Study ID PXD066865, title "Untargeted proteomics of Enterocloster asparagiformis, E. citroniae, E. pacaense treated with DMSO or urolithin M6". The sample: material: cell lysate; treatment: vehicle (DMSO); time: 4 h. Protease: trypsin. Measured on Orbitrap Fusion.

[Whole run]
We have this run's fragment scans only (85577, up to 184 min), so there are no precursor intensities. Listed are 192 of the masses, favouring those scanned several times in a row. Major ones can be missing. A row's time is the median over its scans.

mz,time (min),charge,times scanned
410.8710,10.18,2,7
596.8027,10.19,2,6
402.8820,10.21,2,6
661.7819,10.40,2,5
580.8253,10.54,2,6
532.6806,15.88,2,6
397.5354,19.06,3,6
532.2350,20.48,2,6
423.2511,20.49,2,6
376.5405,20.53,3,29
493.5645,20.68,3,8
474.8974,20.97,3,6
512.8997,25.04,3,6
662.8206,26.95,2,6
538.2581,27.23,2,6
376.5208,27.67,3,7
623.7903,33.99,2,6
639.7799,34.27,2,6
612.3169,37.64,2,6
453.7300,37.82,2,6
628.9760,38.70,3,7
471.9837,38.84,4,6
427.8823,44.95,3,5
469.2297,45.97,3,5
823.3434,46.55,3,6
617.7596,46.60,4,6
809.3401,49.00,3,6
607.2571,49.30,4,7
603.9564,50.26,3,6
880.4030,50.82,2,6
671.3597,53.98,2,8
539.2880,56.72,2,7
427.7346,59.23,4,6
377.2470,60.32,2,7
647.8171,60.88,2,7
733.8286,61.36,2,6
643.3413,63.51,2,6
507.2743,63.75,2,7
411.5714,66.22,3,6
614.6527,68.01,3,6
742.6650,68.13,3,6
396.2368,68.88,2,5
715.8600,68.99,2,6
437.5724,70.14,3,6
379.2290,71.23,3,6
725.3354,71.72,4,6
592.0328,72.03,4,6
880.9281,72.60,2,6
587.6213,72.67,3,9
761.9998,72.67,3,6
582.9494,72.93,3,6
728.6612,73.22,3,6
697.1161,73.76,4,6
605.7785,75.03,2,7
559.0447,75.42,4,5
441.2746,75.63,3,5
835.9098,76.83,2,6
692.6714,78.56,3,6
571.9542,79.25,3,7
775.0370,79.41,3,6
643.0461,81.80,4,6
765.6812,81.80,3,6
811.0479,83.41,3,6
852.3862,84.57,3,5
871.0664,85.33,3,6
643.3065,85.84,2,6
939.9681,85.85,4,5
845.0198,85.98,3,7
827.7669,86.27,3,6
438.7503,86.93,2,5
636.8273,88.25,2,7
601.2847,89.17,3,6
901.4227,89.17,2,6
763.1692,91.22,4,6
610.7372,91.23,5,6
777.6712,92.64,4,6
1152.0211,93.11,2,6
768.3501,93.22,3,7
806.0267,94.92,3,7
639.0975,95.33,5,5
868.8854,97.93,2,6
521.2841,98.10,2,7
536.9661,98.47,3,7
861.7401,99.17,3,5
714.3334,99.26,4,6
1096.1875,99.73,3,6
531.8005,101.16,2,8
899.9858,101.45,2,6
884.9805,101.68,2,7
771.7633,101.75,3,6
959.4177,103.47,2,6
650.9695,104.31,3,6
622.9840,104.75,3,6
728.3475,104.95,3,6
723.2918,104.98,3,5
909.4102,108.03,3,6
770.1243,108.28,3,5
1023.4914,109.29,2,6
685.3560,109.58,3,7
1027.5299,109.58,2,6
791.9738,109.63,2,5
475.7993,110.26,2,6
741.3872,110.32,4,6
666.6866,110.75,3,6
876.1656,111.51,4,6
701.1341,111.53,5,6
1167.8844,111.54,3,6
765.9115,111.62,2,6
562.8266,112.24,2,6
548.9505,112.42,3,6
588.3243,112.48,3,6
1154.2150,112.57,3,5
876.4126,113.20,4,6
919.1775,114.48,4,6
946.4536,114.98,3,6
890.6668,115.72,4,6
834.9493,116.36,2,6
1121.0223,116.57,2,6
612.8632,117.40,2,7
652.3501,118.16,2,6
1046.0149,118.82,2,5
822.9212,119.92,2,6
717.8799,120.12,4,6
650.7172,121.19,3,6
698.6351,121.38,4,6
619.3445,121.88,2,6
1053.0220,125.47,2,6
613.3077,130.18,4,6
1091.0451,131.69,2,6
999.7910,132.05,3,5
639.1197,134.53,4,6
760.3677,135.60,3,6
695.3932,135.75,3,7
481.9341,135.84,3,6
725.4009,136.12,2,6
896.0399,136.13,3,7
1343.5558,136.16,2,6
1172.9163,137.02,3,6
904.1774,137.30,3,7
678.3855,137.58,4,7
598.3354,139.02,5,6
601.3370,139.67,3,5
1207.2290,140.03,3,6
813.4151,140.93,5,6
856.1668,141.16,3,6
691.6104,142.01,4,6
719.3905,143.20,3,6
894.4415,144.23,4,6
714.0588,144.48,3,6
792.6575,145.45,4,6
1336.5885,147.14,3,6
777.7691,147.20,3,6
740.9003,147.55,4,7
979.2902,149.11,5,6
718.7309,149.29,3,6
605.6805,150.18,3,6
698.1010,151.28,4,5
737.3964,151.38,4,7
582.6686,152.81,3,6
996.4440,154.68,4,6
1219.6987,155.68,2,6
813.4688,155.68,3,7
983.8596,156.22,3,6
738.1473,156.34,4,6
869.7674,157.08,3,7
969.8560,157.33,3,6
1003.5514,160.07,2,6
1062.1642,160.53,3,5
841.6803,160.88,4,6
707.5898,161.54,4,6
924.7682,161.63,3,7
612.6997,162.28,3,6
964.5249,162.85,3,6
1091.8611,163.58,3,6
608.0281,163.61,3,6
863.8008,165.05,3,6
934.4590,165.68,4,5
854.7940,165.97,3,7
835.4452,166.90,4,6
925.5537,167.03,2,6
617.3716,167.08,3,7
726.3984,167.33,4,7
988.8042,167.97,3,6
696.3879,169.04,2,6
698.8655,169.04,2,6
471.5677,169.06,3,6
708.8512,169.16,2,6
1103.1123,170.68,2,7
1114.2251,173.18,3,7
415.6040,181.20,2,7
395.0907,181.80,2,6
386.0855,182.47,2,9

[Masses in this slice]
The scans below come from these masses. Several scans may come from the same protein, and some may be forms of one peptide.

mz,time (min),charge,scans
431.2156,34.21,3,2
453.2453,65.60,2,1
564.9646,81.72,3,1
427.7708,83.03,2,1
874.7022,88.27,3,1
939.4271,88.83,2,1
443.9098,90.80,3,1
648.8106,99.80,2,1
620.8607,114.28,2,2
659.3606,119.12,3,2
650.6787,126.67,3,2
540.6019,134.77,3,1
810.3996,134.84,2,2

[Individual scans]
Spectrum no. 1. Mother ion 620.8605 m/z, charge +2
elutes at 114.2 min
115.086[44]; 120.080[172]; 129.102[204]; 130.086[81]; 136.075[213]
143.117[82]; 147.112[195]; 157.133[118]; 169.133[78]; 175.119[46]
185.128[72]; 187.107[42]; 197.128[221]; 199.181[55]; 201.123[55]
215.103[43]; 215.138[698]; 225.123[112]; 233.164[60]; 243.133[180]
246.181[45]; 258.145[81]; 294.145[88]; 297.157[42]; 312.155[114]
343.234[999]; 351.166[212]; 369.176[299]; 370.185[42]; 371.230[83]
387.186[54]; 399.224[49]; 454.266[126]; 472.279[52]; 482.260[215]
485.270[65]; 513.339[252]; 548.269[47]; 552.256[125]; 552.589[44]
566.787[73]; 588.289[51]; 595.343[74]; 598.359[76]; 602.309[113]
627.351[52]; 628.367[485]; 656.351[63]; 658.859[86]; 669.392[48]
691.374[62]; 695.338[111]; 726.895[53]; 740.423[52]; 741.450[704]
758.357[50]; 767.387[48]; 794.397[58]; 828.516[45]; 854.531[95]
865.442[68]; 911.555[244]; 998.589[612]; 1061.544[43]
Possible sequences:
  ELSGLLDGIPVK (confidence 99%)
Identified fragments: 129.102: y1-H2O, 130.086: y1-NH3, 147.112: y1, 169.133: int. PV-CO, 197.128: int. PV, 201.123: int. LS, 215.138: a2, 225.123: b2-H2O, 243.133: b2, 246.181: y2, 258.145: int. LSG, 312.155: b3-H2O, 343.234: y3, 369.176: b4-H2O, 371.230: y7++, 387.186: b4, 399.224: int. GLLD, 482.260: b5-H2O, 513.339: y5, 595.343: b6-H2O, 628.367: y6, 741.450: y7, 767.387: b8-H2O, 854.531: y8, 911.555: y9, 998.589: y10

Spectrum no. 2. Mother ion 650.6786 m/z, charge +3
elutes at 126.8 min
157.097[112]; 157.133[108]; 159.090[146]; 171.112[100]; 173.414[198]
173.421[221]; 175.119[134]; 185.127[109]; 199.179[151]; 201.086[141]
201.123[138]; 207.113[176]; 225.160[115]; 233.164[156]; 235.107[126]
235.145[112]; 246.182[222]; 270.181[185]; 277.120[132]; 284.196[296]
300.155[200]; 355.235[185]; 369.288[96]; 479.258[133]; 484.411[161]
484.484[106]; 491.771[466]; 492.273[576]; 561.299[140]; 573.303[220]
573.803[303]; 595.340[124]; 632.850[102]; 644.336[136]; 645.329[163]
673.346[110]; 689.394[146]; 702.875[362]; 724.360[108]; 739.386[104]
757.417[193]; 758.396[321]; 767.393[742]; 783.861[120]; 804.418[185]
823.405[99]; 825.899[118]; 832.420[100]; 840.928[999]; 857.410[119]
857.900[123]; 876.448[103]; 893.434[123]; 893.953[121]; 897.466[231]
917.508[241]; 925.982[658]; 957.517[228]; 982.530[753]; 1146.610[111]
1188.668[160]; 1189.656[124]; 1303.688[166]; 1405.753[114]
Possible sequences:
  VGLFETDGTLLDKWEVK (confidence 99%)
Identified fragments: 157.097: b2, 159.090: imm. W, 171.112: int. GL, 246.182: y2, 270.181: b3, 277.120: int. FE, 561.299: y4, 689.394: y5, 702.875: y12++, 758.396: y13-H2O++, 767.393: y13++, 804.418: y6, 832.420: y14-NH3++, 840.928: y14++, 893.953: b16-NH3++, 897.466: y15++, 917.508: y7, 925.982: y16++, 1146.610: b11, 1188.668: y10, 1303.688: y11

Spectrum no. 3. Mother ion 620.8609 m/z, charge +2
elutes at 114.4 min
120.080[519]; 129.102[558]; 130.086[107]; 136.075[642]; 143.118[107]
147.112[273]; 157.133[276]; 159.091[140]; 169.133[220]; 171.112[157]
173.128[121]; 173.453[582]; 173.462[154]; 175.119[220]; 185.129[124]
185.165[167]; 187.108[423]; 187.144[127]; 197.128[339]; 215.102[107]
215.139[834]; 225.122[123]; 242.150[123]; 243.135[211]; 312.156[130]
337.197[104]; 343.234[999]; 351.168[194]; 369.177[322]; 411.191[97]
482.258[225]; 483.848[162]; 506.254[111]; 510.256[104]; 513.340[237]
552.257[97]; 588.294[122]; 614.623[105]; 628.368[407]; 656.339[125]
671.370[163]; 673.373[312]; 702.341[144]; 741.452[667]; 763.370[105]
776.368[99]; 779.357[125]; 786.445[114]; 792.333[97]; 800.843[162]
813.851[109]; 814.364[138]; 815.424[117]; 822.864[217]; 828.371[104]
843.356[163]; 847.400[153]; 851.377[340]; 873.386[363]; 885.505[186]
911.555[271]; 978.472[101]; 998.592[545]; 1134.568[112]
The same precursor as scan 1 and at about the same time. The peaks in common include that scan's b2, y1, y3, y5, y6, y7, y9 and y10.
Possible sequences:
  ELSGLLDGIPVK (confidence 99%)
Identified fragments: 129.102: y1-H2O, 130.086: y1-NH3, 147.112: y1, 215.139: a2, 225.122: b2-H2O, 243.135: b2, 312.156: b3-H2O, 343.234: y3, 369.177: b4-H2O, 482.258: b5-H2O, 513.340: y5, 628.368: y6, 741.452: y7, 911.555: y9, 998.592: y10

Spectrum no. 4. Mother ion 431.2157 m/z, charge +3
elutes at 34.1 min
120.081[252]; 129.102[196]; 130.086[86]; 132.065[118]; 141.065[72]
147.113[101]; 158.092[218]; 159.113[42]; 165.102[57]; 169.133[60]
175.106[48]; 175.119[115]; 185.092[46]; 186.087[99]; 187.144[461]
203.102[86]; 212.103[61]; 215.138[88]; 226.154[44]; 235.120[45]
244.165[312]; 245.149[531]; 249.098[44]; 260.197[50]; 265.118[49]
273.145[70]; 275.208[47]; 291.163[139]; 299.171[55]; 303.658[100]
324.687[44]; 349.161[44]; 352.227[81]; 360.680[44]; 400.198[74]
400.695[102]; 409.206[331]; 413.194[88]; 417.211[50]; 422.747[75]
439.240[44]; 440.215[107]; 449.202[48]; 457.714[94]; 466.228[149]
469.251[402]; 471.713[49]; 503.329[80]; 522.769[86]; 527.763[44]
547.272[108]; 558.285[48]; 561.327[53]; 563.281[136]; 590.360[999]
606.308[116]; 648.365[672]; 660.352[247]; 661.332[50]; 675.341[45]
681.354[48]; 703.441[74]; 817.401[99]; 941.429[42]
Possible sequences: not identified

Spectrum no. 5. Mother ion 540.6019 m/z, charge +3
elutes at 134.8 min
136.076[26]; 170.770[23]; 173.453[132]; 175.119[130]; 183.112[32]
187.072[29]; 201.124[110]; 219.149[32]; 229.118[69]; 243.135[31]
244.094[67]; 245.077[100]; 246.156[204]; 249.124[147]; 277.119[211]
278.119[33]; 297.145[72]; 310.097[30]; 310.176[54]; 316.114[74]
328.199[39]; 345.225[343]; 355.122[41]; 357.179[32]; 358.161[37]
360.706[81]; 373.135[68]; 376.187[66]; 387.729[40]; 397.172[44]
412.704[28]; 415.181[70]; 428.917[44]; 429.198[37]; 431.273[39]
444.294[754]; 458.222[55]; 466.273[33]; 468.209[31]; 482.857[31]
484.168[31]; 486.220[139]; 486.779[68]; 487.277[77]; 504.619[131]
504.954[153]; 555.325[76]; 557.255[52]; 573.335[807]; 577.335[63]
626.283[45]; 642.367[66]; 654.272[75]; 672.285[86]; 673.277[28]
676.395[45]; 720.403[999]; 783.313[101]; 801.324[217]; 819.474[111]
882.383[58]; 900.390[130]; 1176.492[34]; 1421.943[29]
Possible sequences:
  AGDELADEVFEVVAR (confidence 99%)
Identified fragments: 175.119: y1, 187.072: int. AD, 201.124: int. EV-CO, 229.118: int. EV, 243.135: int. EL, 244.094: b3, 245.077: int. DE, 246.156: y2, 249.124: int. FE-CO, 277.119: int. FE, 316.114: int. ADE, 328.199: y3-NH3, 345.225: y3, 355.122: b4-H2O, 358.161: int. DEL, 360.706: y6++, 373.135: b4, 376.187: int. EVF, 415.181: int. GDEL, 429.198: int. DELA, 444.294: y4, 458.222: a5, 468.209: b5-H2O, 486.220: b5, 555.325: y5-H2O, 557.255: b6, 573.335: y5, 654.272: b7-H2O, 672.285: b7, 720.403: y6, 783.313: b8-H2O, 801.324: b8, 819.474: y7, 882.383: b9-H2O, 900.390: b9

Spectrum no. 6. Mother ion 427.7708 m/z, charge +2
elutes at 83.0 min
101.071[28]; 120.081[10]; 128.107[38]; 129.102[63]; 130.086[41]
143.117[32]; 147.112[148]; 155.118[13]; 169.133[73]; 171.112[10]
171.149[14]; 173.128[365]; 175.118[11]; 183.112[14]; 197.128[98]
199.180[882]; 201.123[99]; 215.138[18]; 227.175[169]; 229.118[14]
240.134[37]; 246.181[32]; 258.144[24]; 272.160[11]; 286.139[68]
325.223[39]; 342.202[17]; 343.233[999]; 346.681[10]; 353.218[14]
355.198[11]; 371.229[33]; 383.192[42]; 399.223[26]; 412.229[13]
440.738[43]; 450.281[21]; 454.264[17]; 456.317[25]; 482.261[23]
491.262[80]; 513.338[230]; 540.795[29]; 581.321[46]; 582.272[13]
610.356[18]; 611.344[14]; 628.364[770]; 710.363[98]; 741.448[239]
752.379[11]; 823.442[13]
Relative to scan 1, the neutral mass is about 386.18 Da lighter. The peaks in common include that scan's y1, y2, y3, y5, y6, y7 and y7++.
Possible sequences:
  LLDGIPVK (confidence 99%)
Identified fragments: 129.102: y1-H2O, 130.086: y1-NH3, 143.117: int. GI-CO, 147.112: y1, 169.133: int. PV-CO, 171.112: int. GI, 197.128: int. PV, 199.180: a2, 227.175: b2, 229.118: int. LD, 246.181: y2, 286.139: int. LDG, 325.223: y3-H2O, 342.202: b3, 343.233: y3, 371.229: y7++, 383.192: int. DGIP, 399.223: b4, 456.317: y4, 513.338: y5, 610.356: y6-H2O, 611.344: y6-NH3, 628.364: y6, 741.448: y7
Looks chimeric with: TVVTGIEMFRK, charge 3, m/z 427.57; its peaks: 201.123: b2, 450.281: y3, 581.321: y4, 710.363: y5, 823.442: y6

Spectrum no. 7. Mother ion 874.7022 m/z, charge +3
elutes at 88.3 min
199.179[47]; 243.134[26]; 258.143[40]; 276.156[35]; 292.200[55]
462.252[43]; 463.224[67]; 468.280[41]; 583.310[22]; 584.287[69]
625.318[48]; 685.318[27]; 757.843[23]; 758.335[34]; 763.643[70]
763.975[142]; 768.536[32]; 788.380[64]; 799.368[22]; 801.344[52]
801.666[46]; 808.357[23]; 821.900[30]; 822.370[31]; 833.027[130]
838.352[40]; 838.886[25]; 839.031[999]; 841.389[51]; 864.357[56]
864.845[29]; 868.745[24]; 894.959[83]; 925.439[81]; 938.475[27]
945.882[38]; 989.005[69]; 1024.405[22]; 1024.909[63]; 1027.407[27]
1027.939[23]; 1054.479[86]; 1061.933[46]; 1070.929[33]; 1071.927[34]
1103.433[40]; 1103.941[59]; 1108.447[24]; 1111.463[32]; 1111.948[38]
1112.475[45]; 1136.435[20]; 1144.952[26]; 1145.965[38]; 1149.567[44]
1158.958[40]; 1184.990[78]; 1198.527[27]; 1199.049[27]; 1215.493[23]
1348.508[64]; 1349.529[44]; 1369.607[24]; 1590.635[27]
Possible sequences: unassigned

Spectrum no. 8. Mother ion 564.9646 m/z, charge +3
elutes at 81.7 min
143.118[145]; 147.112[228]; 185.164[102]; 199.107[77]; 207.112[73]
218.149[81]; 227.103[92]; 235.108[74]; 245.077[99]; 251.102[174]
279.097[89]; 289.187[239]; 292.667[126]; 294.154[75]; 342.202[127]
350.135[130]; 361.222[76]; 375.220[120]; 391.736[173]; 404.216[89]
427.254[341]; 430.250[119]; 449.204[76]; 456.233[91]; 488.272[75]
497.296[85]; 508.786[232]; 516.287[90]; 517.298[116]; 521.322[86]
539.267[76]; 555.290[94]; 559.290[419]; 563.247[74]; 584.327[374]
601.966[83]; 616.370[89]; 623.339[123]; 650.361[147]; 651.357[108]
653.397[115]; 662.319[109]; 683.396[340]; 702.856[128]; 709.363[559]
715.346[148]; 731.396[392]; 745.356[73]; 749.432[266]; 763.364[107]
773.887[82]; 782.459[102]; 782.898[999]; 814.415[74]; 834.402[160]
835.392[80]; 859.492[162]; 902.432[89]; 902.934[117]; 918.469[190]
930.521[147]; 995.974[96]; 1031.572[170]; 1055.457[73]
Possible sequences:
  KFGDDVTAKDVLDAAK (confidence 99%)
Identified fragments: 147.112: y1, 218.149: y2, 289.187: y3, 404.216: y4, 430.250: y8++, 516.287: y10++, 517.298: y5, 539.267: b10++, 559.290: precursor-NH3+++, 563.247: b5, 616.370: y6, 623.339: y12++, 662.319: b6, 702.856: b13++, 709.363: y14++, 731.396: y7, 745.356: b7-H2O, 763.364: b7, 773.887: b15++, 782.898: y15++, 834.402: b8, 859.492: y8, 930.521: y9, 1031.572: y10

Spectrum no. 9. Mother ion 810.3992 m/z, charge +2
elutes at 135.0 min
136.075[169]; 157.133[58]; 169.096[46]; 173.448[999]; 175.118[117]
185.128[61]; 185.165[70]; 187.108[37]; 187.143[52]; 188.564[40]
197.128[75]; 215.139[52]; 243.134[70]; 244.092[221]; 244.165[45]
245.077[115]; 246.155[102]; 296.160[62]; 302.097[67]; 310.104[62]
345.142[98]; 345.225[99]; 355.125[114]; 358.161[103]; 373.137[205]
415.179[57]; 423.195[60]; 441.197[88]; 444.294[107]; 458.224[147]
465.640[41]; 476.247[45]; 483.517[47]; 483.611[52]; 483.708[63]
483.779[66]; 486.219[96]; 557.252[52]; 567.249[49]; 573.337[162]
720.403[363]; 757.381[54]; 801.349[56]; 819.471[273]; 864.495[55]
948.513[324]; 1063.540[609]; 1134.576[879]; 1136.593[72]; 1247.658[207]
The same neutral mass as scan 5, in a different charge state and at about the same time. Recurring here: that scan's b6, y1, y2, y3, y4, y5, y6 and y7.
Possible sequences:
  AGDELADEVFEVVAR (confidence 99%)
Identified fragments: 157.133: int. LA-CO, 175.118: y1, 185.128: int. LA, 215.139: int. EL-CO, 243.134: int. EL, 244.092: b3, 245.077: int. DE, 246.155: y2, 302.097: int. GDE, 345.142: a4, 345.225: y3, 355.125: b4-H2O, 358.161: int. DEL, 373.137: b4, 415.179: int. GDEL, 444.294: y4, 458.224: a5, 486.219: b5, 557.252: b6, 573.337: y5, 720.403: y6, 819.471: y7, 948.513: y8, 1063.540: y9, 1134.576: y10, 1247.658: y11

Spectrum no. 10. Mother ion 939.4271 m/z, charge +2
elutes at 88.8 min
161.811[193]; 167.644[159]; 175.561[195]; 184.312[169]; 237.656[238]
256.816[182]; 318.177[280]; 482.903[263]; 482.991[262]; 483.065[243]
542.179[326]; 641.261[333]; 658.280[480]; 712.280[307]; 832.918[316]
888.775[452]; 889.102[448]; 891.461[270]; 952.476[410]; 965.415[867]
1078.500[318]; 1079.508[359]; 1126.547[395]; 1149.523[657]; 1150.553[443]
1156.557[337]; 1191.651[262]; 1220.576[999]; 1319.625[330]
Possible sequences:
  SGNDANVAALGEM[Oxidation]WQGGGK (confidence 90%)
Identified fragments: 318.177: y4, 542.179: b6-NH3, 658.280: b7, 965.415: y9, 1078.500: y10, 1079.508: y10 isotope, 1220.576: y12

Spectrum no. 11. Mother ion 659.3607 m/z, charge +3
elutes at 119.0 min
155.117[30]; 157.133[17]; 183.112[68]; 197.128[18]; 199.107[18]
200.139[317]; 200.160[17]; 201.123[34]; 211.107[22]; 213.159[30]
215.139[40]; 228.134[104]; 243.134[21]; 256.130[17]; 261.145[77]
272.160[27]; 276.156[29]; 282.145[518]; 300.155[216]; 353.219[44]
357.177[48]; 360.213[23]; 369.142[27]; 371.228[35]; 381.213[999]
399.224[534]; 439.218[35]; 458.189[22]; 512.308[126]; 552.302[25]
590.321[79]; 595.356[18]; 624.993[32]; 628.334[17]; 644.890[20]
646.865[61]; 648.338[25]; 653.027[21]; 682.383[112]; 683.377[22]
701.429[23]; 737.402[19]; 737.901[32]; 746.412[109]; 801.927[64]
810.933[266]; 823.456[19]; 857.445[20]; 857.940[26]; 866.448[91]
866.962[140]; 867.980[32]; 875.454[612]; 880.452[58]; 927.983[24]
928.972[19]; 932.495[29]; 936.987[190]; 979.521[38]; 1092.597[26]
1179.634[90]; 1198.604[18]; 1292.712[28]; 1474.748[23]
Possible sequences:
  VEAGEVVLKAQNLTYVDK (confidence 30%)
Identified fragments: 201.123: a2, 211.107: b2-H2O, 272.160: a3, 282.145: b3-H2O, 300.155: b3, 357.177: b4, 590.321: y10++, 646.865: y11++, 1179.634: y10, 1292.712: y11
Looks chimeric with: NLEEQAISLVGRDIYEK, charge 3, m/z 659.68; its peaks: 228.134: b2, 276.156: y2, 439.218: y3, 552.302: y4, 880.452: y7, 979.521: y8, 1092.597: y9

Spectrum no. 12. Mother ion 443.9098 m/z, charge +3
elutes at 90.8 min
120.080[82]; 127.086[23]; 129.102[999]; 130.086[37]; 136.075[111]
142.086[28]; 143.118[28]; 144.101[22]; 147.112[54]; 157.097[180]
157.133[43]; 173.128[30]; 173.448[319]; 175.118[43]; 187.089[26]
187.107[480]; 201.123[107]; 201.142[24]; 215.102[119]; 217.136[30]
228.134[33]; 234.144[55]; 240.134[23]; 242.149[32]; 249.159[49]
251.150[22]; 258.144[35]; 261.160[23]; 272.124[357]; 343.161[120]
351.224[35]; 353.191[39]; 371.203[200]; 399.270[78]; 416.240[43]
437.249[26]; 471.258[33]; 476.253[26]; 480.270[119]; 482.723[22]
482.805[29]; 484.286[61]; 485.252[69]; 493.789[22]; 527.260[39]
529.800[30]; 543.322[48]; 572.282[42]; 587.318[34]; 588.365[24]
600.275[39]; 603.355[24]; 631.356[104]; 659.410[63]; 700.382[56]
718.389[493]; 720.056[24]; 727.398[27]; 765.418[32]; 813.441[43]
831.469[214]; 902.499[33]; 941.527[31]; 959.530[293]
Possible sequences:
  GVDVGAISFIHSK (confidence 99%)
Identified fragments: 120.080: imm. F, 129.102: a2, 130.086: y1-NH3, 147.112: y1, 157.097: b2, 173.128: int. IS-CO, 187.107: int. VD-CO, 201.123: int. IS, 215.102: int. VD, 228.134: int. VGA, 234.144: y2, 242.149: int. GAI, 251.150: int. IH, 261.160: int. FI, 272.124: b3, 343.161: int. DVGA, 353.191: y3-H2O, 371.203: y3, 416.240: y7++, 471.258: y9-H2O++, 480.270: y9++, 484.286: y4, 485.252: int. SFIH, 529.800: y10++, 587.318: y11++, 631.356: y5, 700.382: y6-H2O, 718.389: y6, 831.469: y7, 902.499: y8, 959.530: b10

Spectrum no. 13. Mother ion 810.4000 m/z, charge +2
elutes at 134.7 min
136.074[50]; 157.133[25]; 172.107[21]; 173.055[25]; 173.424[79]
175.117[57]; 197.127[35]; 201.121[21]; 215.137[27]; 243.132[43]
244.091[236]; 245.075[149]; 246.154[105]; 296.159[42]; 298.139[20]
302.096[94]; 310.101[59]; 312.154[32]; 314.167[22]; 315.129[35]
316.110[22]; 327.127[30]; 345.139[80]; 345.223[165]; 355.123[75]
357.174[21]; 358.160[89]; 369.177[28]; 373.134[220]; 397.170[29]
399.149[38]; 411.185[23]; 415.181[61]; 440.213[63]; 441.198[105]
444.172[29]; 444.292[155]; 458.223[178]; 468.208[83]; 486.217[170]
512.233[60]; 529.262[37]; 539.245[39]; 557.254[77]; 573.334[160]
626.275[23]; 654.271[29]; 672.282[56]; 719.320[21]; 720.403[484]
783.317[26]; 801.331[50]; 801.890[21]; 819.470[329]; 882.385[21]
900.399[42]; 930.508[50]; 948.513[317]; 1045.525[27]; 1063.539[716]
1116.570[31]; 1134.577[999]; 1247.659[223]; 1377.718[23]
Same neutral mass as scan 5, in a different charge state and at about the same time. The peaks in common include that scan's b9, y1, y2, y3, y4, y5, y6 and y7.
Possible sequences:
  AGDELADEVFEVVAR (confidence 99%)
Identified fragments: 173.055: int. GD, 175.117: y1, 215.137: int. EL-CO, 243.132: int. EL, 244.091: b3, 245.075: int. DE, 246.154: y2, 296.159: int. ELA-H2O, 302.096: int. GDE, 314.167: int. ELA, 316.110: int. ADE, 345.139: a4, 345.223: y3, 355.123: b4-H2O, 358.160: int. DEL, 373.134: b4, 415.181: int. GDEL, 444.292: y4, 458.223: a5, 468.208: b5-H2O, 486.217: b5, 529.262: a6, 539.245: b6-H2O, 557.254: b6, 573.334: y5, 654.271: b7-H2O, 672.282: b7, 720.403: y6, 783.317: b8-H2O, 801.331: b8, 801.890: precursor-NH3++, 819.470: y7, 882.385: b9-H2O, 900.399: b9, 930.508: y8-H2O, 948.513: y8, 1045.525: y9-H2O, 1063.539: y9, 1116.570: y10-H2O, 1134.577: y10, 1247.659: y11

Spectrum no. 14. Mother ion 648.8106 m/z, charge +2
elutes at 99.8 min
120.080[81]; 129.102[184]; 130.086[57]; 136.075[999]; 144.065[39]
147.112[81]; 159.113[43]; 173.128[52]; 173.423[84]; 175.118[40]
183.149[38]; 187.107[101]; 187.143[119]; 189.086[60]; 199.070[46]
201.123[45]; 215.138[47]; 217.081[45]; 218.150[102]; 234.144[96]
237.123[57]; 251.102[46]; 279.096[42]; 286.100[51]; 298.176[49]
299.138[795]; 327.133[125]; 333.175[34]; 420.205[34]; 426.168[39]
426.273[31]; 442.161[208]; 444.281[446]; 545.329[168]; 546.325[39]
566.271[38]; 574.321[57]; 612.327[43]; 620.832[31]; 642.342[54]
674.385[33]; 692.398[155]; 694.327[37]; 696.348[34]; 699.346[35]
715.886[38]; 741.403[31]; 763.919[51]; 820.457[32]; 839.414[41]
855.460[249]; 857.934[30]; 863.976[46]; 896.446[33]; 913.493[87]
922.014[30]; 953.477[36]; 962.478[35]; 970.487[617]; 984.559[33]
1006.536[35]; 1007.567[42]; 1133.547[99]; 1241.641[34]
Possible sequences:
  YYDYFTPISK (confidence 99%)
Identified fragments: 120.080: imm. F, 129.102: y1-H2O, 130.086: y1-NH3, 136.075: imm. Y, 147.112: y1, 173.128: int. IS-CO, 201.123: int. IS, 234.144: y2, 251.102: int. YD-CO, 279.096: int. YD, 298.176: int. PIS, 299.138: a2, 327.133: b2, 426.168: int. DYF, 426.273: y4-H2O, 442.161: b3, 444.281: y4, 545.329: y5, 674.385: y6-H2O, 692.398: y6, 855.460: y7, 970.487: y8, 1133.547: y9

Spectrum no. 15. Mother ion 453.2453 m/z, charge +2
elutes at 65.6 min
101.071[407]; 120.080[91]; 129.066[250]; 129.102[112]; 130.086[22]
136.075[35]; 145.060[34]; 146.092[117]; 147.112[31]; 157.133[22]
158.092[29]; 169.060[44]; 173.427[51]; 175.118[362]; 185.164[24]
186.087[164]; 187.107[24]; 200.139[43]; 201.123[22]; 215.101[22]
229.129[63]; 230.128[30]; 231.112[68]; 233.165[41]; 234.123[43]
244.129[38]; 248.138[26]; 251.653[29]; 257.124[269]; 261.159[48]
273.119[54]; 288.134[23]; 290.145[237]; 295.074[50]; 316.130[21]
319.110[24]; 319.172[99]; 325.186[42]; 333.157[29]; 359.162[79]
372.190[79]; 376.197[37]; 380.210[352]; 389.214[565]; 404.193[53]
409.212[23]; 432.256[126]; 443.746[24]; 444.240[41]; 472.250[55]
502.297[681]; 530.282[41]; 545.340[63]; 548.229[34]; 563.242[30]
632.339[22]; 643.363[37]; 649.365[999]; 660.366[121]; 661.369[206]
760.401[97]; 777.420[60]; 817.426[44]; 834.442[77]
Possible sequences:
  AGQFLVDR (confidence 99%)
Identified fragments: 101.071: a2, 120.080: imm. F, 129.066: b2, 158.092: y1-NH3, 175.118: y1, 186.087: int. GQ, 187.107: int. VD-CO, 215.101: int. VD, 229.129: a3, 233.165: int. FL-CO, 251.653: y4++, 257.124: b3, 261.159: int. FL, 273.119: y2-NH3, 290.145: y2, 325.186: y5++, 333.157: int. GQF, 372.190: y3-NH3, 376.197: a4, 380.210: y6-H2O++, 389.214: y3, 404.193: b4, 409.212: y7-NH3++, 444.240: precursor-H2O++, 502.297: y4, 632.339: y5-NH3, 649.365: y5, 760.401: y6-NH3, 777.420: y6, 834.442: y7
Looks chimeric with: SGVDIIGSR, charge 2, m/z 452.25; its peaks: 145.060: b2, 244.129: b3, 319.172: y3, 432.256: y4, 545.340: y5, 660.366: y6

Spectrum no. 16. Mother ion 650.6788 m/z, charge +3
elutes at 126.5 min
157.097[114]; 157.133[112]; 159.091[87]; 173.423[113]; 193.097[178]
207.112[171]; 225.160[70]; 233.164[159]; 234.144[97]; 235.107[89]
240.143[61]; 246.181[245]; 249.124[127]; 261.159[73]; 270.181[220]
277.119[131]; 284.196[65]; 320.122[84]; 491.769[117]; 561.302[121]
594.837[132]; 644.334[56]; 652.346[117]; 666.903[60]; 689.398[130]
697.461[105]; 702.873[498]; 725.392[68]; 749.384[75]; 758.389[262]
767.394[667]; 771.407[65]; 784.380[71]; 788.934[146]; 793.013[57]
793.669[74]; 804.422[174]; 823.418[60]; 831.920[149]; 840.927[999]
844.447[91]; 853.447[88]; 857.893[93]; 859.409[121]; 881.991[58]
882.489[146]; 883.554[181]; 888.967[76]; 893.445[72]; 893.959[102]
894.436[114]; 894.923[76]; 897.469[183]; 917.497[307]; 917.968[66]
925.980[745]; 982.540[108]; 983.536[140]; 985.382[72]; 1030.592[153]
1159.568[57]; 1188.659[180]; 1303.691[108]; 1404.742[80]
Same precursor as scan 2 and at about the same time. Shared peaks include that scan's y6, y10, y11, y12++, y13++, y14++, y15++ and y16++.
Possible sequences:
  VGLFETDGTLLDKWEVK (confidence 99%)
Identified fragments: 157.097: b2, 159.091: imm. W, 233.164: int. LF-CO, 246.181: y2, 249.124: int. FE-CO, 261.159: int. LF, 270.181: b3, 277.119: int. FE, 561.302: y4, 594.837: y10++, 652.346: y11++, 689.398: y5, 702.873: y12++, 758.389: y13-H2O++, 767.394: y13++, 804.422: y6, 831.920: y14-H2O++, 840.927: y14++, 888.967: y15-NH3++, 893.445: b16-H2O++, 893.959: b16-NH3++, 897.469: y15++, 925.980: y16++, 1030.592: y8, 1188.659: y10, 1303.691: y11, 1404.742: y12

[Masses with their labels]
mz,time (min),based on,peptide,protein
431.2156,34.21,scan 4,no label,-
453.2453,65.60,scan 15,AGQFLVDR,Glucokinase (C0CT75)
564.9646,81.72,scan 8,KFGDDVTAKDVLDAAK,Glucokinase (C0CT75)
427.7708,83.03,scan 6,LLDGIPVK,Glucokinase (C0CT75)
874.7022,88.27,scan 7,no label,-
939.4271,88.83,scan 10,SGNDANVAALGEM[Oxidation]WQGGGK,Glucokinase (C0CT75)
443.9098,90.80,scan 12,GVDVGAISFIHSK,ATP-binding cassette domain-containing protein (A0AA41K5S0)
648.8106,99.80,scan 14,YYDYFTPISK,Glucokinase (C0CT75)
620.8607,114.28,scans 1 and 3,ELSGLLDGIPVK,Glucokinase (C0CT75)
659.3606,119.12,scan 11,VEAGEVVLKAQNLTYVDK (only a guess),"ATP-binding cassette domain-containing protein (A0AA41K5S0), if the peptide is right"
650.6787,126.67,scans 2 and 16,VGLFETDGTLLDKWEVK,Glucokinase (C0CT75)
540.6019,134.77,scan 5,AGDELADEVFEVVAR,Glucokinase (C0CT75)
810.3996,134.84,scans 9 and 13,AGDELADEVFEVVAR,Glucokinase (C0CT75)

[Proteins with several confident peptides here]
- Scans 1, 2, 3, 5, 6, 8, 9, 10, 13, 14, 15 and 16: 8 peptides of Glucokinase (CLOSTASPAR_00173, C0CT75, [Clostridium] asparagiforme). These scans cover residues 18-34, 100-130, 214-244, 271-278 and 282-291 of its 315 residues.